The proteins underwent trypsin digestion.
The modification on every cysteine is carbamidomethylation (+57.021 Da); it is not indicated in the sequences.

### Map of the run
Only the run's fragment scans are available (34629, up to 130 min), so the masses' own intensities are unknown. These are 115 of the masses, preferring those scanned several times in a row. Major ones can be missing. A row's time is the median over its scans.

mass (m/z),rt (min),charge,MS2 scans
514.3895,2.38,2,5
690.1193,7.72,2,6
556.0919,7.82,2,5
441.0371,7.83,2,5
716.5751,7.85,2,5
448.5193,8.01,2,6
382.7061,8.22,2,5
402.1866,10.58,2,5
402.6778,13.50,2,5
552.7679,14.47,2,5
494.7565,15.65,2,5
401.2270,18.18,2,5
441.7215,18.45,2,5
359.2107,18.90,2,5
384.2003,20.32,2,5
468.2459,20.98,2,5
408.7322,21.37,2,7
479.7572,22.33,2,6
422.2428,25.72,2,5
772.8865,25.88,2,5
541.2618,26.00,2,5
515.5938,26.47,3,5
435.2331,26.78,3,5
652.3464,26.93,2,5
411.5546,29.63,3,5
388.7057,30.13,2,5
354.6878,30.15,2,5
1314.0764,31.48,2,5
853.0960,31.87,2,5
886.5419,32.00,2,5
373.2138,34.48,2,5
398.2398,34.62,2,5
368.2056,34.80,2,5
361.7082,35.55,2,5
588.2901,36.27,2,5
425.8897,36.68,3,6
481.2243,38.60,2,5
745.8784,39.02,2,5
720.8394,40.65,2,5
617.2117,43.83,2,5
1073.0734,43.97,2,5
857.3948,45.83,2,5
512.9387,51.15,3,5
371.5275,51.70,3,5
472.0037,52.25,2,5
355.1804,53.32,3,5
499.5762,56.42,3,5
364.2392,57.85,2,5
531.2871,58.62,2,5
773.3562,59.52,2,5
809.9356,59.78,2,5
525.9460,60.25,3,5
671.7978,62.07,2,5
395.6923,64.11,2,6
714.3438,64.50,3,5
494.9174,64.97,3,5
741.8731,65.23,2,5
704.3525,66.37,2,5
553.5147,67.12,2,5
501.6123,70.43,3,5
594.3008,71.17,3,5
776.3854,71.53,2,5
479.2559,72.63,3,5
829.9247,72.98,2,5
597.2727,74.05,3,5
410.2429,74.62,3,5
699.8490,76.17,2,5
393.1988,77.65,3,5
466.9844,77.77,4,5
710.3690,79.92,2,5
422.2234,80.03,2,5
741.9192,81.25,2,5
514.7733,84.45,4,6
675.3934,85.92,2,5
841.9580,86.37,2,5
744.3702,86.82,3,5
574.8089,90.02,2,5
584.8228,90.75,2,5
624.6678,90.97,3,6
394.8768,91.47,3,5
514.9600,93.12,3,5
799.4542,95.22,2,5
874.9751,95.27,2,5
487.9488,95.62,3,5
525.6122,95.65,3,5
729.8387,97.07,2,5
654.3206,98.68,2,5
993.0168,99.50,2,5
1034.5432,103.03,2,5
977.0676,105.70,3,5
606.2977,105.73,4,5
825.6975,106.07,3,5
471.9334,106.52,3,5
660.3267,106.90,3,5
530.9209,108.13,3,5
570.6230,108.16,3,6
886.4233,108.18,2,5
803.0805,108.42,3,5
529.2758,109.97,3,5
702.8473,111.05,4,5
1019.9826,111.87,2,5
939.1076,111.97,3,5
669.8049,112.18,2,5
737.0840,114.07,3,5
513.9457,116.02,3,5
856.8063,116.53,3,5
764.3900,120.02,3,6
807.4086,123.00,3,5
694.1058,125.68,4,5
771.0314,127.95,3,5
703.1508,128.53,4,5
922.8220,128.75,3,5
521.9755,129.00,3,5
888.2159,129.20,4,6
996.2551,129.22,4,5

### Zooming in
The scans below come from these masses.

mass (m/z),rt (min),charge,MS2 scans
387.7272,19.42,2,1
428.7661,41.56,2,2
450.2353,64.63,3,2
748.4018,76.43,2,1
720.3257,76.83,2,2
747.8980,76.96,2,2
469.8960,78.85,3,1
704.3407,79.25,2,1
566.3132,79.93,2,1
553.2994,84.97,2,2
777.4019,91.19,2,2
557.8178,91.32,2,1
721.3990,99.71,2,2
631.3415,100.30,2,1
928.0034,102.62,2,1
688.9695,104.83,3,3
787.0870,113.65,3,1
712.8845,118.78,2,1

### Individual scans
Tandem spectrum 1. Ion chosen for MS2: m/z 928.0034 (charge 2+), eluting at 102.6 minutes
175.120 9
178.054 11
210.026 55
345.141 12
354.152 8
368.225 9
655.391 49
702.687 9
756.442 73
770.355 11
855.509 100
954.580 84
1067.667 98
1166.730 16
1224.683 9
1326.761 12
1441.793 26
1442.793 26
Candidate: ALTGADCVLVVTPAQALR [fairly high, 90%]
Marked peaks: 855.509 y8 | 1067.667 y10 | 954.580 y9 | 756.442 y7 | 655.391 y6 | 1442.793 y13 M+1 | 1441.793 y13 | 1166.730 y11 | 345.141 internal-TGAD | 1326.761 y12 | 770.355 b8-H2O | 175.120 y1

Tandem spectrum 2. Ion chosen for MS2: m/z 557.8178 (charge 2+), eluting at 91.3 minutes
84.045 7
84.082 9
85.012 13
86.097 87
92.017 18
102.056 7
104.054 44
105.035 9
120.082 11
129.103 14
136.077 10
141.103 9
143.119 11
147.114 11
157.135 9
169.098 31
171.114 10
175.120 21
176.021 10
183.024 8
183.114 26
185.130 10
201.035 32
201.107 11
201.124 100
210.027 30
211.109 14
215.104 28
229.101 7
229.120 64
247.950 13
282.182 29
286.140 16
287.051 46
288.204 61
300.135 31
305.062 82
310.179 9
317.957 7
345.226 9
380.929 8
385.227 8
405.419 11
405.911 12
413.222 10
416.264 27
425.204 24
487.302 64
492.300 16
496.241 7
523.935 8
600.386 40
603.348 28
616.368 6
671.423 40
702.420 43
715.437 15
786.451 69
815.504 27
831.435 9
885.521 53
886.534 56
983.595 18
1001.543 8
Candidate: MPAIVTVDLR [high, 98%]
Marked peaks: 86.097 Imm-L/I | 288.204 y2 | 886.534 y8 | 104.054 Imm-M | 702.420 y6 | 300.135 b3 | 282.182 internal-PAI | 603.348 y5 | 815.504 y7 | 175.120 y1 | 983.595 y9 | 492.300 y9^2+ | 201.107 a2 | 413.222 b4 | 385.227 a4 | 229.101 b2
Likely co-fragmented peptide: EVVDALAAAVR, 2+, precursor 557.32. Ions: 229.120 b2 | 345.226 y3 | 416.264 y4 | 487.302 y5 | 600.386 y6 | 671.423 y7 | 786.451 y8 | 885.521 y9

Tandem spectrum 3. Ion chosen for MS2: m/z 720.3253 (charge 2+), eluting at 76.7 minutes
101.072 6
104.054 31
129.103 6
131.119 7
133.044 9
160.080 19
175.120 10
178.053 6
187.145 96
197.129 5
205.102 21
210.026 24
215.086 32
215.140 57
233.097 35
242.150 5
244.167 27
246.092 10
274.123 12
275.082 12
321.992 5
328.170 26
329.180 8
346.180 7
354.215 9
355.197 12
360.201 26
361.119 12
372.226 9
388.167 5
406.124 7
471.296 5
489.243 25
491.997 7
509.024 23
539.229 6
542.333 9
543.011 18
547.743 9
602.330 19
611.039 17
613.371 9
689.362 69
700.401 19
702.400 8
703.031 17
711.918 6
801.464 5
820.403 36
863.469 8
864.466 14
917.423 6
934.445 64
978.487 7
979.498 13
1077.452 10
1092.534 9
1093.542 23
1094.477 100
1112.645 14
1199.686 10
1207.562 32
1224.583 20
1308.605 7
Candidate: MTICNMSIEGGAR [high, 99%]
Marked peaks: 1094.477 y10 | 689.362 y7 | 934.445 y9 | 820.403 y8 | 233.097 b2 | 1207.562 y11 | 215.086 b2-H2O | 104.054 Imm-M | 360.201 y4 | 328.170 b3-H2O | 489.243 y5 | 205.102 a2 | 602.330 y6 | 275.082 internal-CN | 274.123 internal-IC | 246.092 internal-NM | 175.120 y1 | 1077.452 y10-NH3 | 133.044 Imm-C(cam) | 547.743 y10^2+ | 346.180 b3 | 1308.605 y12 | 406.124 internal-CNM | 917.423 y9-NH3 | 539.229 y10-NH3^2+ | 388.167 internal-ICN
Likely co-fragmented peptide: TLMNDYSAAVQPK, 2+, precursor 719.36. Ions: 215.140 b2 | 244.167 y2 | 372.226 y3 | 471.296 y4 | 542.333 y5 | 613.371 y6 | 700.401 y7 | 863.469 y8 | 1092.534 y10

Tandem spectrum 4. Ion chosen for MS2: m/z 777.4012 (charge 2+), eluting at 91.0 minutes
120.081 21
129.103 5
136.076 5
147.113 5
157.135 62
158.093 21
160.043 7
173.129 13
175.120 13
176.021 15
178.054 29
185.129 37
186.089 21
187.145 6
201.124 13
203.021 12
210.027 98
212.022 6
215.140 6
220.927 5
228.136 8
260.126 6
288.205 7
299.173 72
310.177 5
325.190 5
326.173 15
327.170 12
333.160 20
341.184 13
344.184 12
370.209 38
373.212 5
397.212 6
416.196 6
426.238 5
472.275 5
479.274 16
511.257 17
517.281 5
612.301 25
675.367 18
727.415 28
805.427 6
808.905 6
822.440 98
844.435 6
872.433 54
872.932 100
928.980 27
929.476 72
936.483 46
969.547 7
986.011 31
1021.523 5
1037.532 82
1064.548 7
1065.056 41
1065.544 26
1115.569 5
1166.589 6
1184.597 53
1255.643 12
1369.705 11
Candidate: AINAFTNPLTNSYK [high, 99%]
Marked peaks: 822.440 y7 | 1037.532 y9 | 299.173 b3 | 157.135 a2 | 1184.597 y10 | 936.483 y8 | 370.209 b4 | 185.129 b2 | 612.301 y5 | 158.093 internal-NA-CO | 186.089 internal-NA | 120.081 Imm-F | 333.160 internal-NAF | 511.257 y4 | 1255.643 y11 | 228.136 internal-IN | 1166.589 y10-H2O | 215.140 internal-LT | 187.145 internal-LT-CO | 397.212 y3 | 147.113 y1 | 129.103 y1-H2O | 136.076 Imm-Y | 325.190 internal-NPL | 310.177 y2 | 426.238 internal-TNPL | 517.281 b5

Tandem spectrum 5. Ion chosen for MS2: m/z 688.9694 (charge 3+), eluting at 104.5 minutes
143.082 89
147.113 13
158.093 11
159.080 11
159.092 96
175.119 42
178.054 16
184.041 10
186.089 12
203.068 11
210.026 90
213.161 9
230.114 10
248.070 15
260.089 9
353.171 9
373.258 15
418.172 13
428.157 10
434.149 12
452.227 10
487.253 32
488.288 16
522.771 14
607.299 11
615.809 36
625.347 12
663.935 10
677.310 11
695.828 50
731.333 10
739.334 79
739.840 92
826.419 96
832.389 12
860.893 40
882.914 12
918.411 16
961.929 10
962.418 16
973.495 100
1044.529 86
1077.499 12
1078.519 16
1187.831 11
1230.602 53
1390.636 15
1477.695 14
Candidate: AASDGWSCWAFSNHDVVR [high, 99%]
Marked peaks: 973.495 y8 | 159.092 Imm-W | 826.419 y7 | 739.840 y12^2+ M+1 | 143.082 b2 | 1044.529 y9 | 739.334 y12^2+ | 1230.602 y10 | 695.828 y11^2+ | 175.119 y1 | 860.893 y14^2+ | 615.809 y10^2+ | 487.253 y8^2+ | 488.288 y4 | 918.411 y15^2+ | 1390.636 y11 | 373.258 y3 | 248.070 internal-SC | 522.771 y9^2+ | 1477.695 y12 | 625.347 y5 | 832.389 y13^2+ | 607.299 y10-NH3^2+ | 158.093 y1-NH3 | 203.068 internal-SD | 230.114 b3 | 961.929 y16^2+ | 260.089 internal-SDG

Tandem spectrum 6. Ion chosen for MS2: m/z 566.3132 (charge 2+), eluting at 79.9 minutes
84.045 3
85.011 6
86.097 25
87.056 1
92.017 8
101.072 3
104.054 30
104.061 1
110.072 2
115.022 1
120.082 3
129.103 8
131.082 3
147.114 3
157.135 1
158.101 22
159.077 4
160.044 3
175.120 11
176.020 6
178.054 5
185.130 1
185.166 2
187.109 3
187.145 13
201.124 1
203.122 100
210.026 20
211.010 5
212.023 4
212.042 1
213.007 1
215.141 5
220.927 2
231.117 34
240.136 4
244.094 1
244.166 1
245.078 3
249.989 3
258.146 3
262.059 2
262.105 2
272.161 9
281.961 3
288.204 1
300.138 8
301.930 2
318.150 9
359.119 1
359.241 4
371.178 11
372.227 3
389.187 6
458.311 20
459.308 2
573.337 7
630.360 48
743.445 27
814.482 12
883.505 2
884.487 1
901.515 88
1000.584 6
Candidate: MVSAIGDVALR [high, 99%]
Marked peaks: 203.122 a2 | 901.515 y9 | 630.360 y6 | 231.117 b2 | 104.054 Imm-M | 743.445 y7 | 86.097 Imm-L/I | 458.311 y4 | 814.482 y8 | 371.178 b4-H2O | 175.120 y1 | 318.150 b3 | 272.161 internal-SAI | 300.138 b3-H2O | 573.337 y5 | 1000.584 y10 | 389.187 b4 | 159.077 internal-SA | 240.136 internal-VSA-H2O | 359.241 y3 | 131.082 internal-SA-CO | 187.109 internal-VS | 258.146 internal-VSA | 372.227 y7^2+ | 883.505 y9-H2O | 185.130 internal-AI | 884.487 y9-NH3 | 288.204 y2 | 157.135 internal-AI-CO

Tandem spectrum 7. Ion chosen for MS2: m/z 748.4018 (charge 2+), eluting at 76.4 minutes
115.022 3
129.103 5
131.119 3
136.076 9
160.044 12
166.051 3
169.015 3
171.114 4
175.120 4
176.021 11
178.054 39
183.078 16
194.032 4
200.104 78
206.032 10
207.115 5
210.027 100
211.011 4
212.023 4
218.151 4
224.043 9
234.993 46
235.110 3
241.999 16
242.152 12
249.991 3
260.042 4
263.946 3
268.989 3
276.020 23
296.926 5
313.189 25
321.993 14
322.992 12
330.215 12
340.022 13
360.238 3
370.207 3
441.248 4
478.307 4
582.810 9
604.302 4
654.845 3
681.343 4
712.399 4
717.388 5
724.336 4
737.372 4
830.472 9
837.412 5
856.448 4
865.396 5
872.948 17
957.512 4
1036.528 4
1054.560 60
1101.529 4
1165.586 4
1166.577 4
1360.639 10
Candidate: AYDTTLLIEDGKR as its M+1 isotope [very low, 30%]
Marked peaks: 830.472 y7 | 136.076 Imm-Y | 207.115 a2 | 717.388 y6 | 175.120 y1 | 604.302 y5 | 235.110 b2 | 360.238 y3

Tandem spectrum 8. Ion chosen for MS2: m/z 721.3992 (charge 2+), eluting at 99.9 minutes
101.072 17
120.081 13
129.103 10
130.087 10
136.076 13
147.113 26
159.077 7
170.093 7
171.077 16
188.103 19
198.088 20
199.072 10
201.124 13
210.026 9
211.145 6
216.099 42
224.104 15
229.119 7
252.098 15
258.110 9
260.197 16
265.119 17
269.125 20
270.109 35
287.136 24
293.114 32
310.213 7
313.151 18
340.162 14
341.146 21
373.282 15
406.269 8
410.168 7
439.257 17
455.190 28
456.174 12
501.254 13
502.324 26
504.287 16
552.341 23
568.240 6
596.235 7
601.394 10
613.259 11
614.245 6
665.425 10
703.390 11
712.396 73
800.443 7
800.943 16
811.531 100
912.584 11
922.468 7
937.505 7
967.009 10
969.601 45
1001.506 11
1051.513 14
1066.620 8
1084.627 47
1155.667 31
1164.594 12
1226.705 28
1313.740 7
Candidate: QSAADGTPLVELIK [high, 99%]
Marked peaks: 811.531 y7 | 712.396 precursor-H2O^2+ | 1084.627 y10 | 969.601 y9 | 216.099 b2 | 270.109 b3-NH3 | 1155.667 y11 | 455.190 b5-H2O | 1226.705 y12 | 502.324 y4 | 147.113 y1 | 287.136 b3 | 552.341 internal-PLVEL | 341.146 b4-NH3 | 198.088 b2-H2O | 269.125 b3-H2O | 188.103 a2 | 101.072 a1 | 439.257 internal-PLVE | 260.197 y2 | 373.282 y3 | 1051.513 b11-H2O | 340.162 b4-H2O | 201.124 internal-VE-CO | 1164.594 b12-H2O | 456.174 b5-NH3 | 613.259 b7-H2O | 912.584 y8 | 129.103 y1-H2O | 199.072 b2-NH3 | 601.394 y5 | 665.425 internal-PLVELI | 130.087 y1-NH3 | 258.110 internal-AAD | 406.269 y7^2+ | 1066.620 y10-H2O | 310.213 internal-PLV | 229.119 internal-VE | 1313.740 y13 | 159.077 internal-SA | 922.468 b10-H2O | 614.245 b7-NH3 | 211.145 internal-PL

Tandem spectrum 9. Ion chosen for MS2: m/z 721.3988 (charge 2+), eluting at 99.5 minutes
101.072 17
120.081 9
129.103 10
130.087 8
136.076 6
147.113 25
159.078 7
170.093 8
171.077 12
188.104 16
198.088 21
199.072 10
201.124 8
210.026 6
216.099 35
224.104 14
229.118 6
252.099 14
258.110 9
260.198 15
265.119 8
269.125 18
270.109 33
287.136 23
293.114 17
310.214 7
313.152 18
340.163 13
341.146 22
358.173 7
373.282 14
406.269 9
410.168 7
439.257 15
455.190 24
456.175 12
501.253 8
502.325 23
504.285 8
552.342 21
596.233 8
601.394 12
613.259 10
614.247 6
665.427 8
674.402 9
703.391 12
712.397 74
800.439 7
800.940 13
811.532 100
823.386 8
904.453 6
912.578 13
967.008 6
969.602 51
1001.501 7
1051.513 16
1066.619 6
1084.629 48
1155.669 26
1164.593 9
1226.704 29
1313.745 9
The same precursor as scan 8 and at about the same time. The peaks in common include scan 8's y7, y7^2+, y8, y9, y10, y11, y12 and y13.
Candidate: QSAADGTPLVELIK [high, 99%]
Marked peaks: 811.532 y7 | 712.397 precursor-H2O^2+ | 969.602 y9 | 1084.629 y10 | 216.099 b2 | 270.109 b3-NH3 | 1226.704 y12 | 1155.669 y11 | 147.113 y1 | 455.190 b5-H2O | 502.325 y4 | 287.136 b3 | 341.146 b4-NH3 | 552.342 internal-PLVEL | 198.088 b2-H2O | 269.125 b3-H2O | 101.072 a1 | 188.104 a2 | 1051.513 b11-H2O | 439.257 internal-PLVE | 260.198 y2 | 373.282 y3 | 340.163 b4-H2O | 912.578 y8 | 456.175 b5-NH3 | 601.394 y5 | 613.259 b7-H2O | 129.103 y1-H2O | 199.072 b2-NH3 | 1164.593 b12-H2O | 1313.745 y13 | 258.110 internal-AAD | 406.269 y7^2+ | 201.124 internal-VE-CO | 665.427 internal-PLVELI | 130.087 y1-NH3 | 358.173 b4 | 159.078 internal-SA | 310.214 internal-PLV | 1066.619 y10-H2O | 614.247 b7-NH3 | 229.118 internal-VE

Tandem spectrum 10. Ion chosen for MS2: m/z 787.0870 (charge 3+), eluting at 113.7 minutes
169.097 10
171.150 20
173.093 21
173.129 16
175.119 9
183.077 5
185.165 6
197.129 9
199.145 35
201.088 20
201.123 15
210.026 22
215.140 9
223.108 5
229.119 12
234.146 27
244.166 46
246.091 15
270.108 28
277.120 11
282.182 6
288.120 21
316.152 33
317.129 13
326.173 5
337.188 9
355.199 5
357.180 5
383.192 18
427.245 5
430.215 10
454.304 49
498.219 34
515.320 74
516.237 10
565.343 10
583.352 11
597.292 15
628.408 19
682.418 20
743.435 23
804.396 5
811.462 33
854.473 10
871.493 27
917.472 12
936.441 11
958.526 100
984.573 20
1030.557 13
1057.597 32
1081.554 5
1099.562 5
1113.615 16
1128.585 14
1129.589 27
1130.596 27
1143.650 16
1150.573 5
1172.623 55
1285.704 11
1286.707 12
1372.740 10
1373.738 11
Candidate: VVLTESPASNTFEIQDIPAISK [fairly high, 90%]
Marked peaks: 515.320 y5 | 199.145 b2 | 1130.596 y21^2+ | 871.493 y8 | 234.146 y2 | 743.435 y7 | 984.573 y9 | 171.150 a2 | 628.408 y6 | 1113.615 y10 | 201.123 y4-NH3^2+ | 854.473 y8-NH3 | 282.182 internal-IPA | 326.173 internal-DIP | 357.180 internal-IQD | 1081.554 b11-H2O | 427.245 y8-H2O^2+ | 1099.562 b11

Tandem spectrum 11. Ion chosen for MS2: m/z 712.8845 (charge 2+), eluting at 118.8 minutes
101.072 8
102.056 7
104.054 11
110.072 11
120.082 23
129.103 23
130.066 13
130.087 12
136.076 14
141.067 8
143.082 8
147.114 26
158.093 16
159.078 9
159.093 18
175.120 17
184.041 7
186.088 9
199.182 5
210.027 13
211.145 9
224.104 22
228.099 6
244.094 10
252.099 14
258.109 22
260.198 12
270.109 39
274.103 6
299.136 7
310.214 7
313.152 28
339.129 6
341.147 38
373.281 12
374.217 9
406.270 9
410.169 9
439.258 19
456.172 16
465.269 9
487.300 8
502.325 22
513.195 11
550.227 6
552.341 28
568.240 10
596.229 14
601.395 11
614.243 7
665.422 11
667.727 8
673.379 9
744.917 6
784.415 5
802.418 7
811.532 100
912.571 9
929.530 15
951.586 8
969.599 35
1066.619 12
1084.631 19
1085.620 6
Relative to scan 9, the neutral mass is about 17.03 Da lighter. Recurring here: scan 9's y3, y4, y5, y7, y7^2+, y8, y9 and y10. Moved by the same mass: scan 9's b3 to 270.109, b4 to 341.147.
Candidate: [Gln->pyro-Glu]-QSAADGTPLVELIK [high, 99%]
Marked peaks: 811.532 y7 | 270.109 b3 | 341.147 b4 | 969.599 y9 | 313.152 a4 | 552.341 internal-PLVEL | 147.114 y1 | 129.103 y1-H2O | 502.325 y4 | 258.109 internal-AAD | 439.258 internal-PLVE | 1084.631 y10 | 456.172 b5 | 252.099 b3-H2O | 596.229 b7-H2O | 260.198 y2 | 373.281 y3 | 130.087 y1-NH3 | 1066.619 y10-H2O | 665.422 internal-PLVELI | 513.195 b6 | 601.395 y5 | 244.094 internal-ADG | 406.270 y7^2+ | 211.145 internal-PL | 159.078 internal-SA | 912.571 y8 | 141.067 internal-SA-H2O | 951.586 y9-H2O | 101.072 Imm-Q | 143.082 internal-AA | 614.243 b7 | 310.214 internal-PLV | 102.056 Imm-E | 274.103 internal-DGT

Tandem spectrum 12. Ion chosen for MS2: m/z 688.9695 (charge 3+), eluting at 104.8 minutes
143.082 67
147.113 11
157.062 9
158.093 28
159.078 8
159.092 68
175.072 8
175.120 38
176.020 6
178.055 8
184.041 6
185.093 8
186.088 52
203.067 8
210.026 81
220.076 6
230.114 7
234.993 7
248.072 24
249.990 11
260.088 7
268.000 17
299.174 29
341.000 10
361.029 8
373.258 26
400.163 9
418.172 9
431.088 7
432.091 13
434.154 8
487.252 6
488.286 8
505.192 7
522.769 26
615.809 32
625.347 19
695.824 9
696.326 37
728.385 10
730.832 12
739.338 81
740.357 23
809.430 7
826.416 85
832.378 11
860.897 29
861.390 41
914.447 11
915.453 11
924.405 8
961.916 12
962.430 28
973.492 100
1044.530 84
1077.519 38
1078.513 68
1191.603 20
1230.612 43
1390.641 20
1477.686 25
Same precursor as scan 5 and at about the same time. Recurring here: scan 5's y10^2+, y11, y11^2+, y12, y12^2+, y13^2+, y14^2+ and y16^2+.
Candidate: AASDGWSCWAFSNHDVVR [high, 99%]
Marked peaks: 973.492 y8 | 826.416 y7 | 1044.530 y9 | 739.338 y12^2+ | 159.092 Imm-W | 143.082 b2 | 1230.612 y10 | 175.120 y1 | 615.809 y10^2+ | 860.897 y14^2+ | 158.093 y1-NH3 | 522.769 y9^2+ | 373.258 y3 | 1477.686 y12 | 248.072 internal-SC | 1390.641 y11 | 625.347 y5 | 961.916 y16^2+ | 730.832 y12-NH3^2+ | 832.378 y13^2+ | 695.824 y11^2+ | 203.067 internal-SD | 159.078 internal-AS | 175.072 internal-SD-CO | 488.286 y4 | 434.154 internal-WSC | 230.114 b3 | 260.088 internal-SDG | 505.192 internal-SCWA | 487.252 y8^2+ | 220.076 internal-SC-CO

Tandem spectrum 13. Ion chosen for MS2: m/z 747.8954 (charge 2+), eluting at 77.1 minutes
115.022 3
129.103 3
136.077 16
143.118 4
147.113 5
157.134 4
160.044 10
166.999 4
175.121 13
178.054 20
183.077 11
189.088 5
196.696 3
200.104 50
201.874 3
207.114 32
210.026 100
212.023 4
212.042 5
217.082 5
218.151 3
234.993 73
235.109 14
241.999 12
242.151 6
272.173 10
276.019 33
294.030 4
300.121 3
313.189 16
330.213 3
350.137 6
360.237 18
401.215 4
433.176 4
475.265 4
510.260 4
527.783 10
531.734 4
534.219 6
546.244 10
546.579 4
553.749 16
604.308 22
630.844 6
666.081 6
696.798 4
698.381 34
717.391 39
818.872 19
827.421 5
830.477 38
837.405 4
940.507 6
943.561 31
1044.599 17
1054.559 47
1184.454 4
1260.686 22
Candidate: AYDTTLLIEDGKR [high, 99%]
Marked peaks: 717.391 y6 | 830.477 y7 | 207.114 a2 | 943.561 y8 | 604.308 y5 | 1260.686 y11 | 360.237 y3 | 136.077 Imm-Y | 235.109 b2 | 175.121 y1 | 534.219 b5-H2O | 350.137 b3 | 630.844 y11^2+ | 475.265 y4 | 433.176 b4-H2O

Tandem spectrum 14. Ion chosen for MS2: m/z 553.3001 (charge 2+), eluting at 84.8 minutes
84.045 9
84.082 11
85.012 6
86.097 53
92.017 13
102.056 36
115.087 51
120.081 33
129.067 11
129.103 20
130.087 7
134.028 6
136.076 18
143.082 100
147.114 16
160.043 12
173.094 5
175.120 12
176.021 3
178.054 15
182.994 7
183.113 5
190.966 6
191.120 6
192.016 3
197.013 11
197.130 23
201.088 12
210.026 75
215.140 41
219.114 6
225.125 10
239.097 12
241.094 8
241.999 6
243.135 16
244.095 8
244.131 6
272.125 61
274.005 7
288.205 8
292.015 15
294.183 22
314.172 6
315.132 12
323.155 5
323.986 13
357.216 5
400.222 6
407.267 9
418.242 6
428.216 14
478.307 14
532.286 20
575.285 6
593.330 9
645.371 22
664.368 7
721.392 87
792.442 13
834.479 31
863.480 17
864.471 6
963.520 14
Candidate: AAEIGADALFK [high, 99%]
Marked peaks: 143.082 b2 | 721.392 y7 | 272.125 b3 | 86.097 Imm-L/I | 115.087 a2 | 215.140 internal-EI-CO | 102.056 Imm-E | 120.081 Imm-F | 834.479 y8 | 294.183 y2 | 129.103 y1-H2O | 147.114 y1 | 243.135 internal-EI | 478.307 y4 | 963.520 y9 | 315.132 internal-GADA | 201.088 internal-AE | 129.067 internal-GA | 84.082 Imm-K-NH3 | 225.125 internal-EI-H2O | 407.267 y3 | 593.330 y5 | 84.045 Imm-E-H2O | 244.095 internal-GAD | 130.087 y1-NH3 | 664.368 y6 | 314.172 internal-AEI | 244.131 a3 | 173.094 internal-AE-CO

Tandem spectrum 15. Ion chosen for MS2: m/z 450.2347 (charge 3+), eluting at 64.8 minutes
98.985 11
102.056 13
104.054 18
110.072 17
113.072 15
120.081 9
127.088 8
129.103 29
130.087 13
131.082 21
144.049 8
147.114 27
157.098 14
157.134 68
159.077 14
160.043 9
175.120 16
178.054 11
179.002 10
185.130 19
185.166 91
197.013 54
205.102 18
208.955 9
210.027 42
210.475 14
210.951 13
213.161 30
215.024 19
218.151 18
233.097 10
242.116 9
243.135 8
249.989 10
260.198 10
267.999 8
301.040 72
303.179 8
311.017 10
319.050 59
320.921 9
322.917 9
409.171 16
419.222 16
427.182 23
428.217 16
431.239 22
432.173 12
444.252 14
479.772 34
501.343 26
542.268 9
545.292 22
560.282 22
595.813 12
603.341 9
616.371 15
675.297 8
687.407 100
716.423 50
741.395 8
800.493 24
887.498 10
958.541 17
Candidate: GTTMAGIVRDEAK [high, 99%]
Marked peaks: 479.772 y9^2+ | 129.103 y1-H2O | 147.114 y1 | 545.292 y10^2+ | 131.082 a2 | 104.054 Imm-M | 218.151 y2 | 958.541 y9 | 159.077 b2 | 444.252 y8^2+ | 102.056 Imm-E | 130.087 y1-NH3 | 595.813 y11^2+ | 887.498 y8 | 242.116 b3-H2O
Likely co-fragmented peptide: MYHVSGLEQQR, 3+, precursor 449.89. Ions: 175.120 y1 | 303.179 y2 | 431.239 y3 | 432.173 b3 | 560.282 y4 | 675.297 b6

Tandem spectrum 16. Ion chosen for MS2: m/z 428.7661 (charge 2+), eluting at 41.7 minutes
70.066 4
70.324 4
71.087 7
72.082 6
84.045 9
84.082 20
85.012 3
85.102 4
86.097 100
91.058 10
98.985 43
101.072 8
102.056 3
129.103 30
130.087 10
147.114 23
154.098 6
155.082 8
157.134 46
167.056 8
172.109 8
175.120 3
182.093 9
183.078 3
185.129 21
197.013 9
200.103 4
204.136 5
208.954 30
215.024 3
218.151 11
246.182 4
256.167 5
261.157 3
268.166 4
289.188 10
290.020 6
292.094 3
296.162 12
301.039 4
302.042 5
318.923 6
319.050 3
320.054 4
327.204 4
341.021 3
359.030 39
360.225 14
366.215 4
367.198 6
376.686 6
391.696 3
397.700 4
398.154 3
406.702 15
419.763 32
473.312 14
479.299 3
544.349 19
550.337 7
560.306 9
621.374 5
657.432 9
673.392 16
Candidate: QALALAAAK [high, 99%]
Marked peaks: 86.097 Imm-L/I | 157.134 internal-AL-CO | 419.763 precursor-H2O^2+ | 129.103 y1-H2O | 147.114 y1 | 185.129 internal-AL | 84.082 Imm-K-NH3 | 544.349 y6 | 473.312 y5 | 360.225 y4 | 296.162 b3-NH3 | 218.151 y2 | 130.087 y1-NH3 | 289.188 y3 | 657.432 y7 | 84.045 Imm-Q-NH3 | 182.093 b2-H2O | 172.109 a2 | 101.072 a1 | 550.337 b6-H2O | 367.198 b4-NH3 | 621.374 b7-H2O | 256.167 internal-ALA | 200.103 b2 | 327.204 internal-ALAA | 366.215 b4-H2O | 183.078 b2-NH3 | 479.299 b5-H2O

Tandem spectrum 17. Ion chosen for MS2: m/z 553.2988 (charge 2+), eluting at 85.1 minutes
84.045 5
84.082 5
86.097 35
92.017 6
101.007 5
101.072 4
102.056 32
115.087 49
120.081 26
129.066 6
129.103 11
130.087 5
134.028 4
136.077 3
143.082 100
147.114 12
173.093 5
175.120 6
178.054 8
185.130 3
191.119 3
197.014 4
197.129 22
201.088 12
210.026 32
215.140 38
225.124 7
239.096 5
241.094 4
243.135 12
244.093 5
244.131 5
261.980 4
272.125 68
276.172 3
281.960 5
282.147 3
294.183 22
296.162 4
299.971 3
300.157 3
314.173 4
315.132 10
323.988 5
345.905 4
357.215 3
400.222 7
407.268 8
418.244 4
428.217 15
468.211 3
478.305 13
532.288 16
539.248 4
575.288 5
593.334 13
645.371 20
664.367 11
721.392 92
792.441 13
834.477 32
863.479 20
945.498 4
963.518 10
The same precursor as scan 14 and at about the same time. The peaks in common include that scan's y2, y3, y4, y5, y6, y7, y8 and y9.
Candidate: AAEIGADALFK [high, 99%]
Marked peaks: 143.082 b2 | 721.392 y7 | 272.125 b3 | 115.087 a2 | 215.140 internal-EI-CO | 86.097 Imm-L/I | 102.056 Imm-E | 834.477 y8 | 120.081 Imm-F | 294.183 y2 | 593.334 y5 | 478.305 y4 | 201.088 internal-AE | 147.114 y1 | 243.135 internal-EI | 129.103 y1-H2O | 664.367 y6 | 963.518 y9 | 315.132 internal-GADA | 407.268 y3 | 225.124 internal-EI-H2O | 129.066 internal-GA | 84.082 Imm-K-NH3 | 84.045 Imm-E-H2O | 244.093 internal-GAD | 173.093 internal-AE-CO | 130.087 y1-NH3 | 244.131 a3 | 314.173 internal-AEI | 296.162 internal-AEI-H2O | 101.072 internal-GA-CO | 276.172 y2-H2O | 300.157 internal-EIG | 282.147 internal-EIG-H2O | 185.130 internal-AL

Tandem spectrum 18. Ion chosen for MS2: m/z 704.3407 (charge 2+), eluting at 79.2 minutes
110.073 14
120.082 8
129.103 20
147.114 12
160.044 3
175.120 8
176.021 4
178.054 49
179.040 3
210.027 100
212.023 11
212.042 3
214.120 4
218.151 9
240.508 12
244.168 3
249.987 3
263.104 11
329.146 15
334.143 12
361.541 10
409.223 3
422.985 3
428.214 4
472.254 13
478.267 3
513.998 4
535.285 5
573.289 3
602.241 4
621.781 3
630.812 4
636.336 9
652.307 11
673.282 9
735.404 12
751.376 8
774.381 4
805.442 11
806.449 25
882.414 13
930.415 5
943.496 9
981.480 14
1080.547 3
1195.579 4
Candidate: FDAMHAVTGPYAK [high, 99%]
Marked peaks: 806.449 y8 | 129.103 y1-H2O | 110.073 Imm-H | 472.254 y9^2+ | 334.143 b3 | 147.114 y1 | 735.404 y7 | 263.104 b2 | 218.151 y2 | 636.336 y6 | 673.282 b6 | 943.496 y9 | 120.082 Imm-F | 535.285 y5 | 930.415 b9 | 630.812 y12^2+ | 602.241 b5 | 409.223 internal-HAVT | 573.289 y11^2+ | 478.267 y4

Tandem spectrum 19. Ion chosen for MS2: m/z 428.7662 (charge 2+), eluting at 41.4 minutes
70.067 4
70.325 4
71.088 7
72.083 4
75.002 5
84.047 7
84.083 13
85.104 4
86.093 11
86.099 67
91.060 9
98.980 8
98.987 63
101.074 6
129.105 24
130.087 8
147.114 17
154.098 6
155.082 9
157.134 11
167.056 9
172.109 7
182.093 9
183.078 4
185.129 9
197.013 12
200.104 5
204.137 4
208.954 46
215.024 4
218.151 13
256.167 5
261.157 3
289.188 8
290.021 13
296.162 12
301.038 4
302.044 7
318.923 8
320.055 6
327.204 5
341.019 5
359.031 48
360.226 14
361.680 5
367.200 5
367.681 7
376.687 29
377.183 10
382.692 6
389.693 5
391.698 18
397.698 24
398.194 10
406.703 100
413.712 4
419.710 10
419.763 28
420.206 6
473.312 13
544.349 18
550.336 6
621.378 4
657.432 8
Same precursor as scan 16 and at about the same time. Shared peaks include that scan's b2, y1, y2, y3, y4, y5, y6 and y7.
Candidate: QALALAAAK [high, 99%]
Marked peaks: 86.099 Imm-L/I | 419.763 precursor-H2O^2+ | 544.349 y6 | 147.114 y1 | 360.226 y4 | 473.312 y5 | 218.151 y2 | 296.162 b3-NH3 | 182.093 b2-H2O | 657.432 y7 | 289.188 y3 | 130.087 y1-NH3 | 172.109 a2 | 550.336 b6-H2O | 101.074 a1 | 256.167 internal-ALA | 367.200 b4-NH3 | 200.104 b2 | 327.204 internal-ALAA | 183.078 b2-NH3 | 621.378 b7-H2O

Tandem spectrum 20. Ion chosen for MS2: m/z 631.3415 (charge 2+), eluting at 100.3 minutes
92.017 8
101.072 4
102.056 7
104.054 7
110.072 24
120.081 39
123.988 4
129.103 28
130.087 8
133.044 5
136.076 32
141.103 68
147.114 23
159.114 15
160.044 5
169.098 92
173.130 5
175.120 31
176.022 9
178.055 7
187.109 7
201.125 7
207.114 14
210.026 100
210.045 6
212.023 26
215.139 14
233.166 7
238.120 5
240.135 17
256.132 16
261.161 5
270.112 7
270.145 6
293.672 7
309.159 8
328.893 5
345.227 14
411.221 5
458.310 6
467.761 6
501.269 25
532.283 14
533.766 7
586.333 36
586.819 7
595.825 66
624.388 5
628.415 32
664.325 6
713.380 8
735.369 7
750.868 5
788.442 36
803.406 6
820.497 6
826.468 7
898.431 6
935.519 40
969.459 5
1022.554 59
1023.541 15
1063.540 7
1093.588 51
Candidate: APASFCGLIGLR [high, 99%]
Marked peaks: 169.098 b2 | 141.103 a2 | 595.825 y11^2+ | 1022.554 y9 | 1093.588 y10 | 935.519 y8 | 120.081 Imm-F | 788.442 y7 | 628.415 y6 | 175.120 y1 | 240.135 b3 | 256.132 internal-PAS | 345.227 y3 | 309.159 b4-H2O | 586.819 y11-H2O^2+ | 458.310 y4 | 238.120 internal-PAS-H2O | 133.044 Imm-C(cam)

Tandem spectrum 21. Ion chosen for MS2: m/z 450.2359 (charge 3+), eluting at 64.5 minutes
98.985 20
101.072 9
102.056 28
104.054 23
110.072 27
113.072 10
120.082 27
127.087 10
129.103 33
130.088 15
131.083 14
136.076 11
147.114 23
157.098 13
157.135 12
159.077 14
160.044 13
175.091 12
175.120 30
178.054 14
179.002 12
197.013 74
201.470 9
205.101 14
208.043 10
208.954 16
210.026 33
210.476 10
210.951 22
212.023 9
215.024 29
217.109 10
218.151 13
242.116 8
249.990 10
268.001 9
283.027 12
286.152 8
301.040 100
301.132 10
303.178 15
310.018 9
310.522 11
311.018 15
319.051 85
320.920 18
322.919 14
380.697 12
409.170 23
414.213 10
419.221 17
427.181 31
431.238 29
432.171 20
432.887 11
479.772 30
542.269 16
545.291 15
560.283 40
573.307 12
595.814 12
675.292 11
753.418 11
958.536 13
Same precursor as scan 15 and at about the same time. The peaks in common include that scan's b2, y1, y2, y9, y9^2+, y10^2+ and y11^2+.
Candidate: GTTMAGIVRDEAK [fairly high, 90%]
Marked peaks: 129.103 y1-H2O | 479.772 y9^2+ | 102.056 Imm-E | 147.114 y1 | 104.054 Imm-M | 130.088 y1-NH3 | 545.291 y10^2+ | 131.083 a2 | 159.077 b2 | 218.151 y2 | 958.536 y9 | 595.814 y11^2+ | 242.116 b3-H2O
Likely co-fragmented peptide: MYHVSGLEQQR, 3+, precursor 449.89. Ions: 175.120 y1 | 303.178 y2 | 431.238 y3 | 432.171 b3 | 560.283 y4 | 675.292 b6

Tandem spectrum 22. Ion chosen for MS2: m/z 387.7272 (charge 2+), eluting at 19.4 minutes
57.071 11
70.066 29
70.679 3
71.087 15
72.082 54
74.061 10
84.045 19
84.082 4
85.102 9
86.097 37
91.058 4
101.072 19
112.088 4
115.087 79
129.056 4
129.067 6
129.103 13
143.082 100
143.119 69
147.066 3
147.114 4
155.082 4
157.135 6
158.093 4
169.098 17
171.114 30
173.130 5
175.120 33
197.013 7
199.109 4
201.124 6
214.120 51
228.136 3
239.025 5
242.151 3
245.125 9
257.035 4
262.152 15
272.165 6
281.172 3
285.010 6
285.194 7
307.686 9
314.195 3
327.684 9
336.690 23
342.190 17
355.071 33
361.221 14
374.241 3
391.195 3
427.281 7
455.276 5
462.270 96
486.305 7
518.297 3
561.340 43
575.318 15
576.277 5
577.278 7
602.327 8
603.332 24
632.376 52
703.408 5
Candidate: AAAVTVSR [high, 99%]
Marked peaks: 143.082 b2 | 462.270 y4 | 115.087 a2 | 143.119 internal-AV-CO | 72.082 Imm-V | 632.376 y6 | 214.120 b3 | 561.340 y5 | 175.120 y1 | 171.114 internal-AV | 262.152 y2 | 361.221 y3 | 74.061 Imm-T | 307.686 y6-H2O^2+ | 245.125 y2-NH3 | 272.165 y5-H2O^2+ | 201.124 internal-VT | 703.408 y7 | 173.130 internal-VT-CO | 112.088 Imm-R-NH3 | 158.093 y1-NH3 | 242.151 internal-AAV | 281.172 y5^2+
Likely co-fragmented peptide: RGQIQGQESR, 3+, precursor 386.87. Ions: 342.190 b3 | 391.195 y3 | 455.276 b4 | 576.277 y5

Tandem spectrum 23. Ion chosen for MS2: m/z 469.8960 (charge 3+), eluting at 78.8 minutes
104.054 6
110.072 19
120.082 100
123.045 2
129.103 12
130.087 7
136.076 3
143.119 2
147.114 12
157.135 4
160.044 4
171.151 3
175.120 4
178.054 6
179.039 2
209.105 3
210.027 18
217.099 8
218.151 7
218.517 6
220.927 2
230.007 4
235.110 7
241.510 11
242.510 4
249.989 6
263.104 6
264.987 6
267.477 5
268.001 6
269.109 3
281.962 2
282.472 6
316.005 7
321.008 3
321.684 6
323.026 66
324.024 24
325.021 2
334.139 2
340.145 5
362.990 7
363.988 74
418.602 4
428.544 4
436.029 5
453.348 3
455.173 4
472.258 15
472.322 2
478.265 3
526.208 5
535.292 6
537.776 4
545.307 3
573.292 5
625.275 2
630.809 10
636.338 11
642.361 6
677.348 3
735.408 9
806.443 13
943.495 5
The same neutral mass as scan 18, in a different charge state and at about the same time. The peaks in common include scan 18's y5, y6, y7, y8, y9, y9^2+, y11^2+ and y12^2+.
Candidate: FDAMHAVTGPYAK [high, 99%]
Marked peaks: 120.082 Imm-F | 110.072 Imm-H | 472.258 y9^2+ | 806.443 y8 | 129.103 y1-H2O | 147.114 y1 | 636.338 y6 | 630.809 y12^2+ | 735.408 y7 | 235.110 a2 | 218.151 y2 | 130.087 y1-NH3 | 535.292 y5 | 263.104 b2 | 104.054 Imm-M | 573.292 y11^2+ | 340.145 internal-AMH | 943.495 y9 | 455.173 internal-DAMH | 537.776 y10^2+ | 269.109 internal-MH | 136.076 Imm-Y | 478.265 y4 | 209.105 internal-HA | 334.139 b3

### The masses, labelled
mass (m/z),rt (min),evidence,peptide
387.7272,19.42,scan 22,AAAVTVSR
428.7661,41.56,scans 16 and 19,QALALAAAK
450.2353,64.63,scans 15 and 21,GTTMAGIVRDEAK
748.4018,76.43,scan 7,AYDTTLLIEDGKR as its M+1 isotope (only a guess)
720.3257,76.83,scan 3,MTICNMSIEGGAR
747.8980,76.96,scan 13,AYDTTLLIEDGKR
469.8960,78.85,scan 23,FDAMHAVTGPYAK
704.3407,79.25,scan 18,FDAMHAVTGPYAK
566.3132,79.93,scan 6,MVSAIGDVALR
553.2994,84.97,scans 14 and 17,AAEIGADALFK
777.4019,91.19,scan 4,AINAFTNPLTNSYK
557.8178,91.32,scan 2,MPAIVTVDLR
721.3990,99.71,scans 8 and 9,QSAADGTPLVELIK
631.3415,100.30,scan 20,APASFCGLIGLR
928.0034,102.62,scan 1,ALTGADCVLVVTPAQALR
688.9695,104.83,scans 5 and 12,AASDGWSCWAFSNHDVVR
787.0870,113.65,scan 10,VVLTESPASNTFEIQDIPAISK
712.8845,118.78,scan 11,[Gln->pyro-Glu]-QSAADGTPLVELIK